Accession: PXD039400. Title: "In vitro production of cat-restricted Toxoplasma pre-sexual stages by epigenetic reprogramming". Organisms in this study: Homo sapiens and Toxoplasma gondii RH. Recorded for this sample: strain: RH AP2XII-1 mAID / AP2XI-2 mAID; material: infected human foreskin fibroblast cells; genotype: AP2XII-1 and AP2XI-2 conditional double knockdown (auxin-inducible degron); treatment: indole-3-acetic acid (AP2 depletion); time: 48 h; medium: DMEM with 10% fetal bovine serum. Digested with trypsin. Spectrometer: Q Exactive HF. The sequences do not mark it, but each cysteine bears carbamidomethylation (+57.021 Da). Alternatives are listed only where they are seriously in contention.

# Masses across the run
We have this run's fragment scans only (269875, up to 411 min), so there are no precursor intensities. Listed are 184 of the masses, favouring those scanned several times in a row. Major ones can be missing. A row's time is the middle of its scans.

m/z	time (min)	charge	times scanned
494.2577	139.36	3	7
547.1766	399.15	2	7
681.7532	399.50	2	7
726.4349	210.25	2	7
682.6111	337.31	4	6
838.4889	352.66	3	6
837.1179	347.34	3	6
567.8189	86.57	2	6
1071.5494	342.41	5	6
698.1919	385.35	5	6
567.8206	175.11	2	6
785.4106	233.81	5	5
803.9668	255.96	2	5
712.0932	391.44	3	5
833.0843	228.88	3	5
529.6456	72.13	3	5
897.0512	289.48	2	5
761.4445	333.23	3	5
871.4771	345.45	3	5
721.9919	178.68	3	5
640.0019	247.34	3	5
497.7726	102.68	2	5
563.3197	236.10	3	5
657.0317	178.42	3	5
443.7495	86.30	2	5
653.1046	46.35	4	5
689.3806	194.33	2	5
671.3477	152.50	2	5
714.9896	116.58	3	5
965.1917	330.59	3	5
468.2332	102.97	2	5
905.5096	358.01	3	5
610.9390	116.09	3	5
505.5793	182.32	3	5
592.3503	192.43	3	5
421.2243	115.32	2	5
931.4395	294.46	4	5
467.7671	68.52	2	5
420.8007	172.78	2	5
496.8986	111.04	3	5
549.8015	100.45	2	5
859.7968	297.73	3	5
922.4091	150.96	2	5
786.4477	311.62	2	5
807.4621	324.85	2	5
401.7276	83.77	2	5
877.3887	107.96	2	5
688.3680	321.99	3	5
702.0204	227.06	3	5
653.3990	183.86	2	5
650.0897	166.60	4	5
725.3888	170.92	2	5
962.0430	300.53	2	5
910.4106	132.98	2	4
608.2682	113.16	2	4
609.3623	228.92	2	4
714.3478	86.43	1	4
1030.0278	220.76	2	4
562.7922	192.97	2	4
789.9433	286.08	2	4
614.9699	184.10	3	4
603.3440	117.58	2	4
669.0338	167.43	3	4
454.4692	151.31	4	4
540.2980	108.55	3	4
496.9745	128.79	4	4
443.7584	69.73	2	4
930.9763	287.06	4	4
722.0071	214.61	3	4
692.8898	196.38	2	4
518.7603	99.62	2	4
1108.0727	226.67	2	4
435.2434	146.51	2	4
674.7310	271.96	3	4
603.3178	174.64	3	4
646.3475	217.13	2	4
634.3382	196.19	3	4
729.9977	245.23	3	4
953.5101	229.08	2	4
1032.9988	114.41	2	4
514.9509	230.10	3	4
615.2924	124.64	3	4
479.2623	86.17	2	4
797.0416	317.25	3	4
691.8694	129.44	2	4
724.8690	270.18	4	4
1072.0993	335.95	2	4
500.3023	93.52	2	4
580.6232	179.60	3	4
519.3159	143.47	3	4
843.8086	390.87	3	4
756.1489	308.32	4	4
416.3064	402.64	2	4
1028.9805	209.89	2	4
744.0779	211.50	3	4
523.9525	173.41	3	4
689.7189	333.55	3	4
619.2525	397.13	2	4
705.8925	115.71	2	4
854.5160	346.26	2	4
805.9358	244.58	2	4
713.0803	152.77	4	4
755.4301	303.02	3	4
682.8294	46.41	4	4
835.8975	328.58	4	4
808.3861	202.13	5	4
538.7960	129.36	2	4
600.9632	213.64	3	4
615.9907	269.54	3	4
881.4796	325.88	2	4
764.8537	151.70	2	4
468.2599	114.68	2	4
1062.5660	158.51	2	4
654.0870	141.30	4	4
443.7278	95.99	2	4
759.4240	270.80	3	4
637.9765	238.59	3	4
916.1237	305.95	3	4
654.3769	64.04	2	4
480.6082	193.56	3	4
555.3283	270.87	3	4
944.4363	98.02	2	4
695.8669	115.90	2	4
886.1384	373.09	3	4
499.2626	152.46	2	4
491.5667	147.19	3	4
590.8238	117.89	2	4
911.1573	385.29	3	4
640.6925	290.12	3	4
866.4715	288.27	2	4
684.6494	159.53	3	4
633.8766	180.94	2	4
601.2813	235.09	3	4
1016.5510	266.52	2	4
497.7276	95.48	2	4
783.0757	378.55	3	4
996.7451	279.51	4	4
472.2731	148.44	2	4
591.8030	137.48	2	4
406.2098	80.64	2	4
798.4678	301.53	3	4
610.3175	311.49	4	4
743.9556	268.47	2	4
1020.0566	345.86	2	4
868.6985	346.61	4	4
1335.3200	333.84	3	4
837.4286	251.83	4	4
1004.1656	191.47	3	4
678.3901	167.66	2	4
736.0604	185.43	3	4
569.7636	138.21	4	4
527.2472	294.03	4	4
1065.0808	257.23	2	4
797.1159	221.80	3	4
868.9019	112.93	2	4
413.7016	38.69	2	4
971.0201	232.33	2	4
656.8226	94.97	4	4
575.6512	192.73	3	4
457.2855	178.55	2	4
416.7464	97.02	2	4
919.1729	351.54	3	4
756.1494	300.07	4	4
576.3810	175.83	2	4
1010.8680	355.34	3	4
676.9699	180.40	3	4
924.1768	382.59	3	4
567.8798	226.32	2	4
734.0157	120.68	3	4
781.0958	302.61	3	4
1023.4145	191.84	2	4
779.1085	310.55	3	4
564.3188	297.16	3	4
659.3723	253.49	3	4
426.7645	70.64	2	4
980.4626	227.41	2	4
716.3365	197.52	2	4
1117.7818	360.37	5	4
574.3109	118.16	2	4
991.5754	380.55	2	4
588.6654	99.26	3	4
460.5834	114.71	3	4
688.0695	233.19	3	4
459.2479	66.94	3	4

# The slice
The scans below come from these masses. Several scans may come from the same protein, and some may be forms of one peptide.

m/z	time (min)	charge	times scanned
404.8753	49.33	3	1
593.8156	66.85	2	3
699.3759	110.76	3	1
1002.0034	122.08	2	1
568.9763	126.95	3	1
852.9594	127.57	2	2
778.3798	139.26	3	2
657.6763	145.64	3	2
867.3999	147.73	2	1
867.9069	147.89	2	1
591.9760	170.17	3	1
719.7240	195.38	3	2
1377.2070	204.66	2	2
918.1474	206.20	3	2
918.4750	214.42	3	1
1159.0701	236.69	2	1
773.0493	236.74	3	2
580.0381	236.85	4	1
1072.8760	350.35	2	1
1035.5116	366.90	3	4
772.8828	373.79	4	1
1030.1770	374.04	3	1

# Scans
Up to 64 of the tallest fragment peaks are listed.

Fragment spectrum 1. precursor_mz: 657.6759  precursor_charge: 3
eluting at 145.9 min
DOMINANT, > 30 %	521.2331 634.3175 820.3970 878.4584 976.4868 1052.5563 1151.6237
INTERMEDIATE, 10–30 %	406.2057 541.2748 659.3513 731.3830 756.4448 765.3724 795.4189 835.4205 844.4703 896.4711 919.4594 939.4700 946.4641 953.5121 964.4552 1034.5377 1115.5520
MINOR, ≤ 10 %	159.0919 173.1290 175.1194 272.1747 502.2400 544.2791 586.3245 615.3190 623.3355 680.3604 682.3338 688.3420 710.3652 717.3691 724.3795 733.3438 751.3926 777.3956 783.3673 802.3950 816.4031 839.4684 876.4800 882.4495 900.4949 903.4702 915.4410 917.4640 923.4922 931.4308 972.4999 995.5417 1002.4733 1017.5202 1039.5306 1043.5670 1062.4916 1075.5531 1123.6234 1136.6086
Interpretation: LPFHQTATVGVWIDSGSR - 0.99
Assigned peaks:
y7: 820.40
b10: 1052.56
y6: 634.32
y9: 976.49
y5: 521.23
b11: 1151.62
b8-H2O: 878.46
y4: 406.21
b8: 896.47
b10-H2O: 1034.54
b7: 795.42
y8: 919.46
b9: 995.54
b5: 623.34
a11: 1123.62
imm W: 159.09
y10: 1075.55
b6: 724.38
y1: 175.12
int(PFHQTA): 682.33
y12-H2O²⁺: 615.32

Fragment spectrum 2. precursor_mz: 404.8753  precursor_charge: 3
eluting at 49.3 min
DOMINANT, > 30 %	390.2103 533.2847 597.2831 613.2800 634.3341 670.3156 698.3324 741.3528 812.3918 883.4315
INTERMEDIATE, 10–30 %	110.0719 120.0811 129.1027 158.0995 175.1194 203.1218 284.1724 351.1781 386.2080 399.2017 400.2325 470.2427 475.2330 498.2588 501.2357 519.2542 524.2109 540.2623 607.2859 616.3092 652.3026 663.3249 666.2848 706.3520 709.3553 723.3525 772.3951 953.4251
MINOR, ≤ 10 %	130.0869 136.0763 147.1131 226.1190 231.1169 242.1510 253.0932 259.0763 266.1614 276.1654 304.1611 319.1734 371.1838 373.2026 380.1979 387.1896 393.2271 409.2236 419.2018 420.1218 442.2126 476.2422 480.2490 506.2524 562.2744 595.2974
Interpretation: MVVAAAGDVDHK - 0.99
Assigned peaks:
y8: 812.39
y9: 883.43
y6: 670.32
y7: 741.35
a2: 203.12
y2: 284.17
y1-H2O: 129.10
y6-H2O: 652.30
y3: 399.20
imm H: 110.07
y7-H2O: 723.35
b2: 231.12
y1: 147.11
y2-H2O: 266.16
y9²⁺: 442.21
y7²⁺: 371.18
int(VAA): 242.15
y1-NH3: 130.09

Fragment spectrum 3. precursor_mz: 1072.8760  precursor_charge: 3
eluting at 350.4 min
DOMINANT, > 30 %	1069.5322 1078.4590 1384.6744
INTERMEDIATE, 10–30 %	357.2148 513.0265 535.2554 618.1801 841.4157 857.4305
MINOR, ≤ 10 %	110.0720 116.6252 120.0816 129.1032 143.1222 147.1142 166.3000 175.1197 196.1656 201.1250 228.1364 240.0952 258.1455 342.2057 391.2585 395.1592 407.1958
Interpretation: KDIPQCVDILSDILLNSTIDEEAVQMEK - 0.90
Assigned peaks:
b9: 1069.53
b12: 1384.67
y9: 1078.46
b7: 841.42
y4: 535.26
b3: 357.21
y3: 407.20
y2-H2O: 258.15
int(LS): 201.13
y1-H2O: 129.10
y1: 147.11

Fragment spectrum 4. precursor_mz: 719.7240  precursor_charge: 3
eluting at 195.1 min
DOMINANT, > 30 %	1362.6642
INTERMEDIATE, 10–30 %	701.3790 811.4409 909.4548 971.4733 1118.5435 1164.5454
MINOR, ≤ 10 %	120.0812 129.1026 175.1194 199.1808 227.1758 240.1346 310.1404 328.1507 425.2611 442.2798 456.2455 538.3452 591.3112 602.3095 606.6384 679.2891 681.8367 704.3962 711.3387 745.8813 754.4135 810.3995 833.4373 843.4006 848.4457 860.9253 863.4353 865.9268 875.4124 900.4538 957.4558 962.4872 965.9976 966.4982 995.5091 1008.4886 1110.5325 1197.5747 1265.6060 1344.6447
Interpretation: IILPTEKPFFCGSELLHR - 0.99
Assigned peaks:
y11: 1362.66
y15²⁺: 909.45
y8: 971.47
y7: 811.44
y9: 1118.54
y11²⁺: 681.84
y11-H2O: 1344.64
b13²⁺: 745.88
y10: 1265.61
y14²⁺: 860.93
a2: 199.18
b2: 227.18
y16²⁺+i: 966.50
y15-H2O²⁺: 900.45
y15³⁺: 606.64
int(PTEK): 456.25
y6: 754.41
b14²⁺: 810.40
y16²⁺: 966.00
imm F: 120.08
y4: 538.35
int(PTE): 328.15
int(PTE-H2O): 310.14
y3: 425.26
y1: 175.12
Likely interfering peptide: KIYDAIEESDFFVCPVAR [z=3] - y4 442.28, b5 591.31, y5 602.31, y6 701.38, b6 704.40, b7 833.44, y7 848.45, b8 962.49, y8 995.51, y9 1110.53, b10 1164.55, y10 1197.57

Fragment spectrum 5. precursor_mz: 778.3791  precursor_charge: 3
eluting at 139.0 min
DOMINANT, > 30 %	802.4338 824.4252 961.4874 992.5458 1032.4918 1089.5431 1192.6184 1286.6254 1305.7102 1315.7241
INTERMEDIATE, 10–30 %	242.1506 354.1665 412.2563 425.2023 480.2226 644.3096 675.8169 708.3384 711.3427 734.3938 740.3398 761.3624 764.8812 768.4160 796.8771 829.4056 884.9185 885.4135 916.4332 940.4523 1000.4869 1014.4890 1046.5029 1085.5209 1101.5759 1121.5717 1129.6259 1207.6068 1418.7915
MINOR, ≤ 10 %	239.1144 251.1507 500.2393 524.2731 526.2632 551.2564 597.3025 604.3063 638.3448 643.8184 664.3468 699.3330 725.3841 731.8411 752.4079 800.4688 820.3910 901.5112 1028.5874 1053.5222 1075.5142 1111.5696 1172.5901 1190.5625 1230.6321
Interpretation: IQLEQEIENM[Oxidation]GAHLNAYTSR - 0.99
Assigned peaks:
y8: 961.49
y10: 1089.54
y12-CH4SO: 1286.63
y7: 824.43
y16-H2O²⁺: 916.43
y6: 711.34
y18-CH4SO²⁺: 1014.49
y18²⁺: 1046.50
y14²⁺: 796.88
y13²⁺: 740.34
y14-CH4SO²⁺: 764.88
y12²⁺: 675.82
b2: 242.15
y13-CH4SO²⁺: 708.34
y5: 597.30
y11-CH4SO: 1172.59
y4: 526.26
int(LEQE): 500.24
y12-CH4SO²⁺: 643.82

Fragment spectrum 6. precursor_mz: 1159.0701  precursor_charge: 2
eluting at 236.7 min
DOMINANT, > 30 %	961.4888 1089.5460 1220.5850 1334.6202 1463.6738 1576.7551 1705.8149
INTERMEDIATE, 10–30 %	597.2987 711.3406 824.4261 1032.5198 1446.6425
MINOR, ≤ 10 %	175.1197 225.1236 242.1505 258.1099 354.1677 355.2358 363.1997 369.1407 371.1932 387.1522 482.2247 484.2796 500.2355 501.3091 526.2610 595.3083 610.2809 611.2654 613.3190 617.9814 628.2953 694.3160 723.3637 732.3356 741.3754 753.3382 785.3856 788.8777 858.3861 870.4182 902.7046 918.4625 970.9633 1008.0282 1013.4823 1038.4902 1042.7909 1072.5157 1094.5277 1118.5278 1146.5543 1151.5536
Against scan 5, the neutral mass is about 15.99 Da lighter. Shared peaks include that scan's b2, y4, y5, y6, y7, y8 and y10. Moved by the same mass, divided by the ion's charge: scan 5's y13²⁺ to 732.34, y14²⁺ to 788.88, y18²⁺ to 1038.49.
Interpretation: IQLEQEIENMGAHLNAYTSR - 0.99
Assigned peaks:
y13: 1463.67
y10: 1089.55
y12: 1334.62
y14: 1576.76
y15: 1705.81
y8: 961.49
y11: 1220.59
y7: 824.43
y6: 711.34
y13-NH3: 1446.64
y9: 1032.52
y5: 597.30
b6: 741.38
b2: 242.15
y18²⁺: 1038.49
int(QLE): 371.19
int(LEQE): 500.24
y4: 526.26
b6-H2O: 723.36
b5-NH3: 595.31
y14²⁺: 788.88
y10-NH3: 1072.52
b3: 355.24
y3: 363.20
b4: 484.28
int(EQ): 258.11
y6-NH3: 694.32
b2-NH3: 225.12
y13²⁺: 732.34
int(EQE): 387.15
y1: 175.12
int(EQE-H2O): 369.14

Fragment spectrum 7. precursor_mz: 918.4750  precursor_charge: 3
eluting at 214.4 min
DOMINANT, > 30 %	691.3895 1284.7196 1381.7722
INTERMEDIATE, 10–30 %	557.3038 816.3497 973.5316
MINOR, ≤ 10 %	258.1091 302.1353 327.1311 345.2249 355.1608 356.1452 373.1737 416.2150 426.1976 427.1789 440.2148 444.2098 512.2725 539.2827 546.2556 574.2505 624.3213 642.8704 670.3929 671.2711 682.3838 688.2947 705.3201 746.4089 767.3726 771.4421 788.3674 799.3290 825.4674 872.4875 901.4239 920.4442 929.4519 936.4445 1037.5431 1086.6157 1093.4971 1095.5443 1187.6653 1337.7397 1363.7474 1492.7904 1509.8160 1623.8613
Interpretation: SVDAAIPEEAFNQPPTLTTTLPN[Deamidated]GIR - 0.98
Assigned peaks:
y13: 1381.77
y12: 1284.72
y13²⁺: 691.39
y9: 973.53
b5-H2O: 426.20
y8: 872.49
y10: 1086.62
b5: 444.21
y15: 1623.86
y13-H2O: 1363.75
y14: 1509.82
y11: 1187.67
y14-NH3: 1492.79
y3: 345.22
y7: 771.44
int(PEEAFN): 688.29
int(PEEAF): 574.25
y6: 670.39
int(PEE): 356.15
b4-H2O: 355.16
b6-H2O: 539.28
b4: 373.17
b3: 302.14
y14-H2O²⁺: 746.41
y13-H2O²⁺: 682.38
a5: 416.22
int(DAA): 258.11
y12²⁺: 642.87

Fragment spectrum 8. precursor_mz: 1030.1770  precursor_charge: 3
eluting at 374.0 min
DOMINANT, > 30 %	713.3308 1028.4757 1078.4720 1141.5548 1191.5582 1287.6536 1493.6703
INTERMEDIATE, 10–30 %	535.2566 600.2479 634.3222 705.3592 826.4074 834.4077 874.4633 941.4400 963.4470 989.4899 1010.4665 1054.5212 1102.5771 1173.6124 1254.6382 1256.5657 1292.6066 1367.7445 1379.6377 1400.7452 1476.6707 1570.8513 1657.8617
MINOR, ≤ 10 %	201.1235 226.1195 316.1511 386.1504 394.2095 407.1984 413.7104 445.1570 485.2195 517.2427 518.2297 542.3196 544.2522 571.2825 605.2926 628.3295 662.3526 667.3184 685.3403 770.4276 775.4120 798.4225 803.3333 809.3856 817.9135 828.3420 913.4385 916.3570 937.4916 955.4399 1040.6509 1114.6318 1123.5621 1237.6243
Against scan 3, this peptide measures about 128.10 Da lighter. The peaks in common include that scan's y3, y4 and y9. Moved by the same mass: scan 3's b7 to 713.33 (b6 here), b9 to 941.44 (b8 here).
Interpretation: DIPQCVDILSDILLNSTIDEEAVQMEK - 0.98
Assigned peaks:
y9: 1078.47
y13: 1493.67
y10: 1191.56
b10: 1141.55
b6: 713.33
y12: 1379.64
y11: 1292.61
int(PQCVD): 600.25
y8: 963.45
y4: 535.26
y6: 705.36
b8: 941.44
y7: 834.41
b9: 1054.52
y5: 634.32
y4-NH3: 518.23
int(PQCV): 485.22
y4-H2O: 517.24
int(PQC): 386.15
y3: 407.20
a2: 201.12
int(PQ): 226.12
int(DEEA): 445.16
int(LSD): 316.15

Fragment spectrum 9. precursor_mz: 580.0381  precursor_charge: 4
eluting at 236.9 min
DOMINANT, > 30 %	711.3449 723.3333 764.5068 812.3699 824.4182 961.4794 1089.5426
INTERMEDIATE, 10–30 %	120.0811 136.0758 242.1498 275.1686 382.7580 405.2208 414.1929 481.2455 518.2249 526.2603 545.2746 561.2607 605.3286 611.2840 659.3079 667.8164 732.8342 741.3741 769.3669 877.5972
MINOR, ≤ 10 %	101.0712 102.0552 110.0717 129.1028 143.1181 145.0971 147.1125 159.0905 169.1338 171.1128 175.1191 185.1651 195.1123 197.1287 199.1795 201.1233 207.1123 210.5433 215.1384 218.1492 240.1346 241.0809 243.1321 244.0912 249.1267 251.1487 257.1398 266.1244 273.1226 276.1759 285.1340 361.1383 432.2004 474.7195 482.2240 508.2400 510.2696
Same neutral mass as scan 6, in a different charge state and at about the same time. The peaks in common include that scan's b2, b6, y1, y4, y6, y7, y8 and y10.
Interpretation: IQLEQEIENMGAHLNAYTSR - 0.90
Assigned peaks:
y6: 711.34
y7: 824.42
y10: 1089.54
y8: 961.48
y13-H2O²⁺: 723.33
b6: 741.37
y8²⁺: 481.25
y10²⁺: 545.27
y12²⁺: 667.82
y12-NH3²⁺: 659.31
b2: 242.15
y4: 526.26
imm Y: 136.08
y1: 175.12
imm H: 110.07
int(GAH): 266.12
int(HL): 251.15
int(LE): 243.13
int(EN): 244.09
int(LE-CO): 215.14
imm E: 102.06
imm Q: 101.07

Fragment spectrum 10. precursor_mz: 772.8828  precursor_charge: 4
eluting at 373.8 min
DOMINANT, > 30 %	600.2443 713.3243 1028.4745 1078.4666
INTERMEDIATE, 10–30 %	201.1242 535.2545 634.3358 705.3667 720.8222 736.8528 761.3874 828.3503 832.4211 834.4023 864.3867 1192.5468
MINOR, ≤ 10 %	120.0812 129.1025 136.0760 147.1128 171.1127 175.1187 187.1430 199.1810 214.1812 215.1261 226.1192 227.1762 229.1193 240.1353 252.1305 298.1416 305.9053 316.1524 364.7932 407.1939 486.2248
The same neutral mass as scan 8, at another charge and at about the same time. Shared peaks include that scan's b6, y3, y4, y6, y7 and y9.
Interpretation: DIPQCVDILSDILLNSTIDEEAVQMEK - 0.90
Assigned peaks:
y9: 1078.47
b6: 713.32
int(PQCVD): 600.24
b7: 828.35
y6: 705.37
y4: 535.25
y7: 834.40
a2: 201.12
y3: 407.19
b2: 229.12
int(LSD): 316.15
int(LSD-H2O): 298.14
int(IL-CO): 199.18
y1-H2O: 129.10
int(PQ): 226.12
y1: 147.11
int(IL): 227.18
int(AV): 171.11

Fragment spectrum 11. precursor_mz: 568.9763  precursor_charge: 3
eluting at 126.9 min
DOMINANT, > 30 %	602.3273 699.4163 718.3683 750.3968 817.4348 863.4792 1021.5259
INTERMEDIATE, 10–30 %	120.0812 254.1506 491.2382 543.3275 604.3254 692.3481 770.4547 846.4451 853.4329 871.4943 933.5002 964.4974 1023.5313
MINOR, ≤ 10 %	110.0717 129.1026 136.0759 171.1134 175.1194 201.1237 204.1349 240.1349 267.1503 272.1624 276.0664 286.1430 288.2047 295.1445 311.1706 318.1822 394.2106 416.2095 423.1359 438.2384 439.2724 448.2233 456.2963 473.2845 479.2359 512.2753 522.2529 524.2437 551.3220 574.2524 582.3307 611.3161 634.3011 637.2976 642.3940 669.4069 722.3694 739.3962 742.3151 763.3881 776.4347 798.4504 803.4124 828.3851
Interpretation: FFSAAPAAATAGVSPLAR - 0.99
Assigned peaks:
y7: 699.42
y8: 770.45
y5: 543.33
y9: 871.49
b7: 692.35
imm F: 120.08
y6: 642.39
y1: 175.12
a2: 267.15
y4: 456.30
b8: 763.39
y13-H2O²⁺: 582.33
int(AAPA): 311.17
y5²⁺: 272.16
int(AAP): 240.13
b2: 295.14
y4-NH3: 439.27
b5: 524.24

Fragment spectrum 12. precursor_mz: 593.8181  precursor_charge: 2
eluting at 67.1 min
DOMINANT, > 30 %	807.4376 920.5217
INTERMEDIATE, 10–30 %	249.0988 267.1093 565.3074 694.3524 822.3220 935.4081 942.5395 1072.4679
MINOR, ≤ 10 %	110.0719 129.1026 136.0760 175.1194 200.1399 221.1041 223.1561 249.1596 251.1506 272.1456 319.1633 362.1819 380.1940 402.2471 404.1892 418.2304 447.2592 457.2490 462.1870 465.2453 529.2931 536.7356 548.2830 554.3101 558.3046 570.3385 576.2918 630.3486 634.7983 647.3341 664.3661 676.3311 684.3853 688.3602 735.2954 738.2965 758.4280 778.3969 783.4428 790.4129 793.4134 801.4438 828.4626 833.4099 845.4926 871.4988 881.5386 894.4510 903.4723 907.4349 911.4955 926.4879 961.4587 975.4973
Interpretation: EHILEYINR - 0.99
Assigned peaks:
y6: 807.44
y7: 920.52
y5: 694.35
y4: 565.31
b2: 267.11
b2-H2O: 249.10
b3: 380.19
y1: 175.12
imm Y: 136.08
b3-H2O: 362.18
y6-NH3: 790.41
y8²⁺: 529.29
imm H: 110.07
int(HI-CO): 223.16
int(HI): 251.15
y4-NH3: 548.28
y3: 402.25

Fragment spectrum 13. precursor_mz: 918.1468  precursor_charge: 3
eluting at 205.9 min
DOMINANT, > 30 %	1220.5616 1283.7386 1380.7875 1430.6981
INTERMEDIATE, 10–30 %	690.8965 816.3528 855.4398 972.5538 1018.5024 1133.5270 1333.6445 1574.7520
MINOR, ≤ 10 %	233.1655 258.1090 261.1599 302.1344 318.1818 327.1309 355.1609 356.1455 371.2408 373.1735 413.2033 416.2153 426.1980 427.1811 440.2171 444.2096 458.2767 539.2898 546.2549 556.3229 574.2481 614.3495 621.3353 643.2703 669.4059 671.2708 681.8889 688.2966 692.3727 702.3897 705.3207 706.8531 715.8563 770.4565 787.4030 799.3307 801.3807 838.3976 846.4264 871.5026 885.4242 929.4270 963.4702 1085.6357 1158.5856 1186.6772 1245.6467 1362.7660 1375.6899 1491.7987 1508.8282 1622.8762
Compared with scan 7, the neutral mass is about 0.98 Da lighter. Recurring here: scan 7's b3, b4 and b5. Moved by the same mass: that scan's y6 to 669.41, y7 to 770.46, y8 to 871.50, y9 to 972.55, y10 to 1085.64.
Interpretation: SVDAAIPEEAFNQPPTLTTTLPNGIR - 0.99
Assigned peaks:
y13: 1380.79
y12: 1283.74
y13²⁺: 690.90
y9: 972.55
y5: 556.32
y10: 1085.64
y15: 1622.88
b5-H2O: 426.20
y8: 871.50
y14-NH3: 1491.80
y14: 1508.83
b5: 444.21
y7: 770.46
y13-H2O: 1362.77
int(PEEAFN): 688.30
y11: 1186.68
y6: 669.41
b6-H2O: 539.29
int(PEE): 356.15
int(PEEA): 427.18
int(PEEAF): 574.25
b4: 373.17
b4-H2O: 355.16
b3: 302.13
int(DAA): 258.11
a5: 416.22
y13-H2O²⁺: 681.89

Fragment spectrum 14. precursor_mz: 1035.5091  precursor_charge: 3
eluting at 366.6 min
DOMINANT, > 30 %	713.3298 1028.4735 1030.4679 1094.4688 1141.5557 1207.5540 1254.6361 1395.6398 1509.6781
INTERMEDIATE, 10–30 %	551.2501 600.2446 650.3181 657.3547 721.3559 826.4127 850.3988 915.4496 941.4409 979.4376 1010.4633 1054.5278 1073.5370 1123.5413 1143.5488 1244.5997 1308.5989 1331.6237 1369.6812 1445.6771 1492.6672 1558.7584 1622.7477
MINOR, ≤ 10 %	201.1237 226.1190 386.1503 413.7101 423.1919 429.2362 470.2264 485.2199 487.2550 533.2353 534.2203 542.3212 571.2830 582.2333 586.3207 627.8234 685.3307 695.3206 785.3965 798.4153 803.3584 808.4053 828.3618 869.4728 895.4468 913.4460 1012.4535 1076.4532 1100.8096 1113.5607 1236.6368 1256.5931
Relative to scan 8, this peptide measures about 16.00 Da heavier. Shared peaks include scan 8's b6, b8, b9 and b10. Shifted by that mass: scan 8's y3 to 423.19, y4 to 551.25, y5 to 650.32, y6 to 721.36, y7 to 850.40.
Interpretation: DIPQCVDILSDILLNSTIDEEAVQM[Oxidation]EK - 0.99
Assigned peaks:
y9: 1094.47
b10: 1141.56
y13: 1509.68
y10: 1207.55
b6: 713.33
y9-CH4SO: 1030.47
y12: 1395.64
y11: 1308.60
int(PQCVD): 600.24
b8: 941.44
y8: 979.44
y6: 721.36
y13-CH4SO: 1445.68
y14-CH4SO: 1558.76
y11-CH4SO: 1244.60
y10-CH4SO: 1143.55
y7: 850.40
b9: 1054.53
y4: 551.25
y19-H2O²⁺: 1073.54
y5: 650.32
y14: 1622.75
y8-CH4SO: 915.45
b10-H2O: 1123.54
y6-CH4SO: 657.35
b12: 1369.68
y3: 423.19
y4-H2O: 533.24
b11: 1256.59
int(PQCV): 485.22
a8: 913.45
int(PQC): 386.15
a6: 685.33
a10: 1113.56
y5-CH4SO: 586.32
y9-H2O: 1076.45
b7: 828.36
y4-NH3: 534.22
y4-CH4SO: 487.26
a2: 201.12
b6-H2O: 695.32
int(PQ): 226.12
int(DILS): 429.24

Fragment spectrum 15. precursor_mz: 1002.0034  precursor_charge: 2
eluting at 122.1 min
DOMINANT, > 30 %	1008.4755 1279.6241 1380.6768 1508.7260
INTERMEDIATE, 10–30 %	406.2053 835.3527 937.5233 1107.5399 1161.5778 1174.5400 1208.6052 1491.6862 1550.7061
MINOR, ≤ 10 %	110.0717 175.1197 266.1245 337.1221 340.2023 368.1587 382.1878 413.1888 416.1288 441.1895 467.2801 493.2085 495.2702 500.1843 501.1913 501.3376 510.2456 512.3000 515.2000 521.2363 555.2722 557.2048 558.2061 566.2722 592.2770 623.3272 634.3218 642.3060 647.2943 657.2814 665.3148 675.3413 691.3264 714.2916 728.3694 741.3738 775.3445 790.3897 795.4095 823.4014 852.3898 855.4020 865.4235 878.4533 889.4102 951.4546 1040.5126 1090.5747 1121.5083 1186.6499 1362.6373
Against scan 1, the neutral mass is about 31.99 Da heavier. Recurring here: that scan's b5, b7, y1, y4, y5 and y6. Shifted by that mass: scan 1's y7 to 852.39, y8 to 951.45, y9 to 1008.48, y10 to 1107.54.
Interpretation: LPFHQTATVGVW[Dioxidation]IDSGSR - 0.90
Assigned peaks:
y13: 1380.68
y14: 1508.73
y12: 1279.62
y9: 1008.48
y11: 1208.61
y7-NH3: 835.35
y10: 1107.54
y14-NH3: 1491.69
y4: 406.21
y8: 951.45
y15²⁺: 823.40
b5: 623.33
y7: 852.39
b8-H2O: 878.45
b4: 495.27
int(PFHQ): 510.25
b14-H2O²⁺: 790.39
int(PFH): 382.19
b7: 795.41
y6: 634.32
int(HQ): 266.12
y5: 521.24
a4: 467.28
y1: 175.12
imm H: 110.07
b3-H2O: 340.20

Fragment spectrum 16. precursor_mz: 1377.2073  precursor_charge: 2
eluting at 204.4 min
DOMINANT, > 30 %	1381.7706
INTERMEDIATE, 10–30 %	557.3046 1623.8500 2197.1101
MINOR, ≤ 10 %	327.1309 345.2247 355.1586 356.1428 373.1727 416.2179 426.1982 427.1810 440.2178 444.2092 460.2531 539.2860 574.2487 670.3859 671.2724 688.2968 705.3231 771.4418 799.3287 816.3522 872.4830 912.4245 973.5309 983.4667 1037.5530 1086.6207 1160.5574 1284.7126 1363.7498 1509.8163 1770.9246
The same neutral mass as scan 7, in a different charge state, but 10 min earlier. Shared peaks include scan 7's y7, y8, y9, y10, y12, y13, y14 and y15.
Interpretation: SVDAAIPEEAFNQPPTLTTTLPN[Deamidated]GIR - 0.99
Assigned peaks:
y13: 1381.77
y5: 557.30
b21: 2197.11
y15: 1623.85
y12: 1284.71
y14: 1509.82
y9: 973.53
y16: 1770.92
b5-H2O: 426.20
y3: 345.22
b5: 444.21
y13-H2O: 1363.75
y8: 872.48
y10: 1086.62
int(PEEA): 427.18
b4-H2O: 355.16
y4: 460.25
b6-H2O: 539.29
int(PEEAF): 574.25
b4: 373.17
b10: 983.47
int(PEEAFN): 688.30
y7: 771.44
b9: 912.42
y6: 670.39
int(PEE): 356.14

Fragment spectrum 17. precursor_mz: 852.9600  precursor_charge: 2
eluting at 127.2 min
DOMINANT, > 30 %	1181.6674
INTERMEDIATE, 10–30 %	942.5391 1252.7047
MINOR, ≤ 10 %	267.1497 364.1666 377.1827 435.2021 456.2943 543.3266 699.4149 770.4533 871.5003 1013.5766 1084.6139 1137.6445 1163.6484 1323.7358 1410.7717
The same neutral mass as scan 11, at another charge and at about the same time. The peaks in common include scan 11's y4, y5, y7, y8 and y9.
Interpretation: FFSAAPAAATAGVSPLAR - 0.99
Assigned peaks:
y13: 1181.67
y14: 1252.70
y10: 942.54
y11: 1013.58
y9: 871.50
y16: 1410.77
y12: 1084.61
y7: 699.41
y8: 770.45
y13-H2O: 1163.65
y15: 1323.74
y5: 543.33
b3-H2O: 364.17
b4-H2O: 435.20
int(FSAA): 377.18
y4: 456.29
a2: 267.15

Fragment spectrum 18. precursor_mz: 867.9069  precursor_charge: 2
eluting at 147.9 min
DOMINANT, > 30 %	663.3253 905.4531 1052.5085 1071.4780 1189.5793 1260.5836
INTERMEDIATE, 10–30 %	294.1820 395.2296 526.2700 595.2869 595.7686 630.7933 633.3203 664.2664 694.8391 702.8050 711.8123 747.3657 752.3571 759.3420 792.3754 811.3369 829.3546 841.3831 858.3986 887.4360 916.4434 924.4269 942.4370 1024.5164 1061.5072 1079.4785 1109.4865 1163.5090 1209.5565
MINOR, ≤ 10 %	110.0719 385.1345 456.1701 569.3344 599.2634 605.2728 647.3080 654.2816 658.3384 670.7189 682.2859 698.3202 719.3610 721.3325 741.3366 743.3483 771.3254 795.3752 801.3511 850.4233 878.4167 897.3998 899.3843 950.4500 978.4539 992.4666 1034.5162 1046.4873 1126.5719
Interpretation: ETN[Deamidated]GAAHFLEHMTFK with an M+1 precursor - 0.90
Assigned peaks:
y8: 1052.51
y9: 1189.58
y7: 905.45
b10: 1071.48
y5: 663.33
precursor-H2O²⁺: 858.40
y13²⁺: 752.36
y12²⁺: 694.84
y6: 792.38
b11-H2O²⁺: 595.77
b8: 829.35
y4: 526.27
y9²⁺: 595.29
b9-H2O: 924.43
b9: 942.44
y7-H2O: 887.44
y3: 395.23
b13-H2O²⁺: 711.81
b7-H2O: 664.27
y2: 294.18
b8-H2O: 811.34
b7: 682.29
y8-H2O: 1034.52
b5-H2O: 456.17
y13-H2O²⁺: 743.35
a8: 801.35
b4-H2O: 385.13
imm H: 110.07
a7: 654.28

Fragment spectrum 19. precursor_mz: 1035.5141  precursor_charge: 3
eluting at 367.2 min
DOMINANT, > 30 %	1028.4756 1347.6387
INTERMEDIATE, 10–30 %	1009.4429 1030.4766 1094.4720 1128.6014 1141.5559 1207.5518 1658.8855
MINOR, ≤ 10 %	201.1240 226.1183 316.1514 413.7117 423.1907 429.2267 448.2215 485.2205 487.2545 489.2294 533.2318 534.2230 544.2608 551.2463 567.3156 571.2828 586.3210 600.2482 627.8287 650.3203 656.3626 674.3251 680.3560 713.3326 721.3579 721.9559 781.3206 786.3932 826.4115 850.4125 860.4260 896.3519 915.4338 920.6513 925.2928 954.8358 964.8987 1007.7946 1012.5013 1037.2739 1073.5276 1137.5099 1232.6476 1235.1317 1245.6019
The same precursor as scan 14. Shared peaks include that scan's b10, y3, y4, y5, y6, y7, y9 and y10.
Interpretation: DIPQCVDILSDILLNSTIDEEAVQM[Oxidation]EK - 0.85
Assigned peaks:
y9: 1094.47
b10: 1141.56
y9-CH4SO: 1030.48
y10: 1207.55
b6: 713.33
y19-H2O²⁺: 1073.53
int(PQCVD): 600.25
y6: 721.36
y7: 850.41
y4-H2O: 533.23
y4: 551.25
y5: 650.32
int(PQCV): 485.22
y4-NH3: 534.22
y3: 423.19
y5-CH4SO: 586.32
y4-CH4SO: 487.25
a2: 201.12
int(LSD): 316.15

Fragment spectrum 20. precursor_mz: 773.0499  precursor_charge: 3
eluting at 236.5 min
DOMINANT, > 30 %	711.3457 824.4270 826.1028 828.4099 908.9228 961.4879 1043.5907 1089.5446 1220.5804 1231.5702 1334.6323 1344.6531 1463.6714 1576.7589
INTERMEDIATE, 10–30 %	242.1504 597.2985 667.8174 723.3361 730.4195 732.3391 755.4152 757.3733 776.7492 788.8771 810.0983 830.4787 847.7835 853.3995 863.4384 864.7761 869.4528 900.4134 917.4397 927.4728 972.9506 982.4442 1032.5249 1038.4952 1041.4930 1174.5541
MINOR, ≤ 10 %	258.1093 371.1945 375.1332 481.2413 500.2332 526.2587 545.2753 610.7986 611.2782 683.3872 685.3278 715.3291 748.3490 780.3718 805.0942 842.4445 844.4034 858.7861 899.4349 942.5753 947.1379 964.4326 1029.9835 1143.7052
The same neutral mass as scan 6, at another charge and at about the same time. The peaks in common include scan 6's y10, y11, y12, y13, y13²⁺, y14, y14²⁺ and y18²⁺.
Interpretation: IQLEQEIENMGAHLNAYTSR - 0.99
Assigned peaks:
y10: 1089.54
y13: 1463.67
y8: 961.49
y7: 824.43
y12: 1334.63
y6: 711.35
y16-NH3²⁺: 908.92
y11: 1220.58
y14: 1576.76
y18²⁺: 1038.50
y14²⁺: 788.88
y13²⁺: 732.34
y9: 1032.52
y15²⁺: 853.40
y13-H2O²⁺: 723.34
b2: 242.15
y16²⁺: 917.44
y12²⁺: 667.82
y17-H2O²⁺: 972.95
y5: 597.30
int(LEQE): 500.23
int(QLE): 371.19
y8²⁺: 481.24
y15-H2O²⁺: 844.40
y10²⁺: 545.28
y18-NH3²⁺: 1029.98
y4: 526.26
int(ENM): 375.13
y11²⁺: 610.80
y14-NH3²⁺: 780.37
int(EQ): 258.11

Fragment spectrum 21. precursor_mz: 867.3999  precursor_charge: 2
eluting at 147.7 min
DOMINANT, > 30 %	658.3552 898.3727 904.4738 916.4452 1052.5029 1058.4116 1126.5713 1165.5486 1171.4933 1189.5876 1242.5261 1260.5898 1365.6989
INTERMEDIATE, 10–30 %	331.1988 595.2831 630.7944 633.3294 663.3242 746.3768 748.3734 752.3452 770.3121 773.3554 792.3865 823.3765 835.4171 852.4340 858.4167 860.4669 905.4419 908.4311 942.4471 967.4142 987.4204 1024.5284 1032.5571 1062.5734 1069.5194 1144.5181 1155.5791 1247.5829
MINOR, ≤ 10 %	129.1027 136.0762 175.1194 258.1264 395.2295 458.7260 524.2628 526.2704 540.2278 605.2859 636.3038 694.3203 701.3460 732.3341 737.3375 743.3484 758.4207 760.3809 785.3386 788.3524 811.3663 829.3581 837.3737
Interpretation: ETN[Deamidated]GAAHFLEHMTFK - 0.95
Assigned peaks:
y9: 1189.59
y8: 1052.50
y7: 905.44
y13²⁺: 752.35
y5: 663.32
y6: 792.39
y9²⁺: 595.28
b9: 942.45
b14-H2O²⁺: 785.34
y13-H2O²⁺: 743.35
b8: 829.36
y4: 526.27
y3: 395.23
y1-H2O: 129.10

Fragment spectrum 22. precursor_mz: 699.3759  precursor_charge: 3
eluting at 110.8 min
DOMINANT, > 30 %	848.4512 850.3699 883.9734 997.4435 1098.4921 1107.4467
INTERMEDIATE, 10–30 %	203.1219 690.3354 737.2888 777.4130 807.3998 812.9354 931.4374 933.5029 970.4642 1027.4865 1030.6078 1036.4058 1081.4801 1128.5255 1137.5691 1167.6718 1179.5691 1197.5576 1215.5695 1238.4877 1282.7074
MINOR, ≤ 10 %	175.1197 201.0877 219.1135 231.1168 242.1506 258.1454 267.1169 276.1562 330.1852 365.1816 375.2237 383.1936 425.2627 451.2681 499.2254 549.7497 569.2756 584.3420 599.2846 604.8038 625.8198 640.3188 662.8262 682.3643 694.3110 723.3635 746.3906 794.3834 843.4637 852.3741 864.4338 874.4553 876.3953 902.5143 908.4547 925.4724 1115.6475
Compared with scan 2, this peptide measures about 883.50 Da heavier. Recurring here: scan 2's b2. Shifted by that mass, divided by the ion's charge: that scan's y1 to 1030.61 (y9 here), y2 to 1167.67 (y10 here), y3 to 1282.71 (y11 here), y7²⁺ to 812.94 (y15²⁺ here), y9²⁺ to 883.97 (y17²⁺ here).
Interpretation: MVVAAAGDVDHKELTALVEK - 0.99
Assigned peaks:
y17²⁺: 883.97
y16²⁺: 848.45
y18²⁺: 933.50
y15²⁺: 812.94
y14²⁺: 777.41
a2: 203.12
y9: 1030.61
y10: 1167.67
y11: 1282.71
b2: 231.12
y8: 902.51
y3: 375.22
y10²⁺: 584.34
b3: 330.19
y2: 276.16
y2-H2O: 258.15
int(VAA): 242.15

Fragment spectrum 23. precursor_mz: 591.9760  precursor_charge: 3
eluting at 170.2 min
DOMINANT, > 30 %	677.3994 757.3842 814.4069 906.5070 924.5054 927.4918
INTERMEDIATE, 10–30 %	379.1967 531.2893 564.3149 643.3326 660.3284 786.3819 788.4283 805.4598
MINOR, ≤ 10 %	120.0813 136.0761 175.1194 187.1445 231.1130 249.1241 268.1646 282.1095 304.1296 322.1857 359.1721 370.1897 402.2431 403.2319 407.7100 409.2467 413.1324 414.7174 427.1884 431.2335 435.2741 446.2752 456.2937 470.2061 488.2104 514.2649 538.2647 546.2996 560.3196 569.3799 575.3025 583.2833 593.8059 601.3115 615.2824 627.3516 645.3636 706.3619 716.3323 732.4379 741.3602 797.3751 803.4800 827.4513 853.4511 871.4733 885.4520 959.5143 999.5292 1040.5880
Interpretation: DSPLGYTILGPEENIR - 0.99
Assigned peaks:
y7: 814.41
y8: 927.49
y6: 757.38
y5: 660.33
y4: 531.29
y6²⁺: 379.20
y4-NH3: 514.26
y1: 175.12
b7-H2O: 716.33
y3: 402.24
y7-NH3: 797.38
int(PLGYTI): 645.36
imm Y: 136.08
int(PLG): 268.16
b6-H2O: 615.28
y7²⁺: 407.71
b3-H2O: 282.11
y6-H2O²⁺: 370.19
Likely interfering peptide: EFTQLEIFR [z=2] - y2 322.19, y3 435.27, y4 564.31, y5 677.40, y6 805.46, y7 906.51

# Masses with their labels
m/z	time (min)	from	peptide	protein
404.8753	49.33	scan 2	MVVAAAGDVDHK	Mitochondrial processing peptidase (A0A0F7V839)
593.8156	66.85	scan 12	EHILEYINR	Mitochondrial processing peptidase (A0A0F7V839)
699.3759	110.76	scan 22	MVVAAAGDVDHKELTALVEK	Mitochondrial processing peptidase (A0A0F7V839)
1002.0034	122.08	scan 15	LPFHQTATVGVW[Dioxidation]IDSGSR	Mitochondrial processing peptidase (A0A0F7V839)
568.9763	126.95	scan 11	FFSAAPAAATAGVSPLAR	Mitochondrial processing peptidase (A0A0F7V839)
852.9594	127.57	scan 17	FFSAAPAAATAGVSPLAR	Mitochondrial processing peptidase (A0A0F7V839)
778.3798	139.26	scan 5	IQLEQEIENM[Oxidation]GAHLNAYTSR	Mitochondrial processing peptidase (A0A0F7V839)
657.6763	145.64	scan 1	LPFHQTATVGVWIDSGSR	Mitochondrial processing peptidase (A0A0F7V839)
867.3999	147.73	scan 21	ETN[Deamidated]GAAHFLEHMTFK	Mitochondrial processing peptidase (A0A0F7V839)
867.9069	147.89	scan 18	ETN[Deamidated]GAAHFLEHMTFK with an M+1 precursor	Mitochondrial processing peptidase (A0A0F7V839)
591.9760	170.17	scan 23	DSPLGYTILGPEENIR	Mitochondrial processing peptidase (A0A0F7V839)
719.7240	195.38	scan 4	IILPTEKPFFCGSELLHR	Mitochondrial processing peptidase (A0A0F7V839)
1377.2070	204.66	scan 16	SVDAAIPEEAFNQPPTLTTTLPN[Deamidated]GIR	Mitochondrial processing peptidase (A0A0F7V839)
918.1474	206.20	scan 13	SVDAAIPEEAFNQPPTLTTTLPNGIR	Mitochondrial processing peptidase (A0A0F7V839)
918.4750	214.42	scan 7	SVDAAIPEEAFNQPPTLTTTLPN[Deamidated]GIR	Mitochondrial processing peptidase (A0A0F7V839)
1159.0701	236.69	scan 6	IQLEQEIENMGAHLNAYTSR	Mitochondrial processing peptidase (A0A0F7V839)
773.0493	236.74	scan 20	IQLEQEIENMGAHLNAYTSR	Mitochondrial processing peptidase (A0A0F7V839)
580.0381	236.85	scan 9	IQLEQEIENMGAHLNAYTSR	Mitochondrial processing peptidase (A0A0F7V839)
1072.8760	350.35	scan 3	KDIPQCVDILSDILLNSTIDEEAVQMEK	Mitochondrial processing peptidase (A0A0F7V839)
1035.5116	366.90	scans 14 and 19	DIPQCVDILSDILLNSTIDEEAVQM[Oxidation]EK	Mitochondrial processing peptidase (A0A0F7V839)
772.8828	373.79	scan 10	DIPQCVDILSDILLNSTIDEEAVQMEK	Mitochondrial processing peptidase (A0A0F7V839)
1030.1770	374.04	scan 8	DIPQCVDILSDILLNSTIDEEAVQMEK	Mitochondrial processing peptidase (A0A0F7V839)

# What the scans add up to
- Scans 1, 2, 3, 4, 5, 6, 7, 8, 9, 10, 11, 12, 13, 14, 15, 16, 17, 18, 19, 20, 21, 22 and 23: 12 peptides of Mitochondrial processing peptidase (BN1205_061100, A0A0F7V839, Toxoplasma gondii). These scans cover residues 36-79, 85-102, 107-121, 129-148, 160-187, 216-231, 236-244, 251-270 and 283-300 of its 509 residues.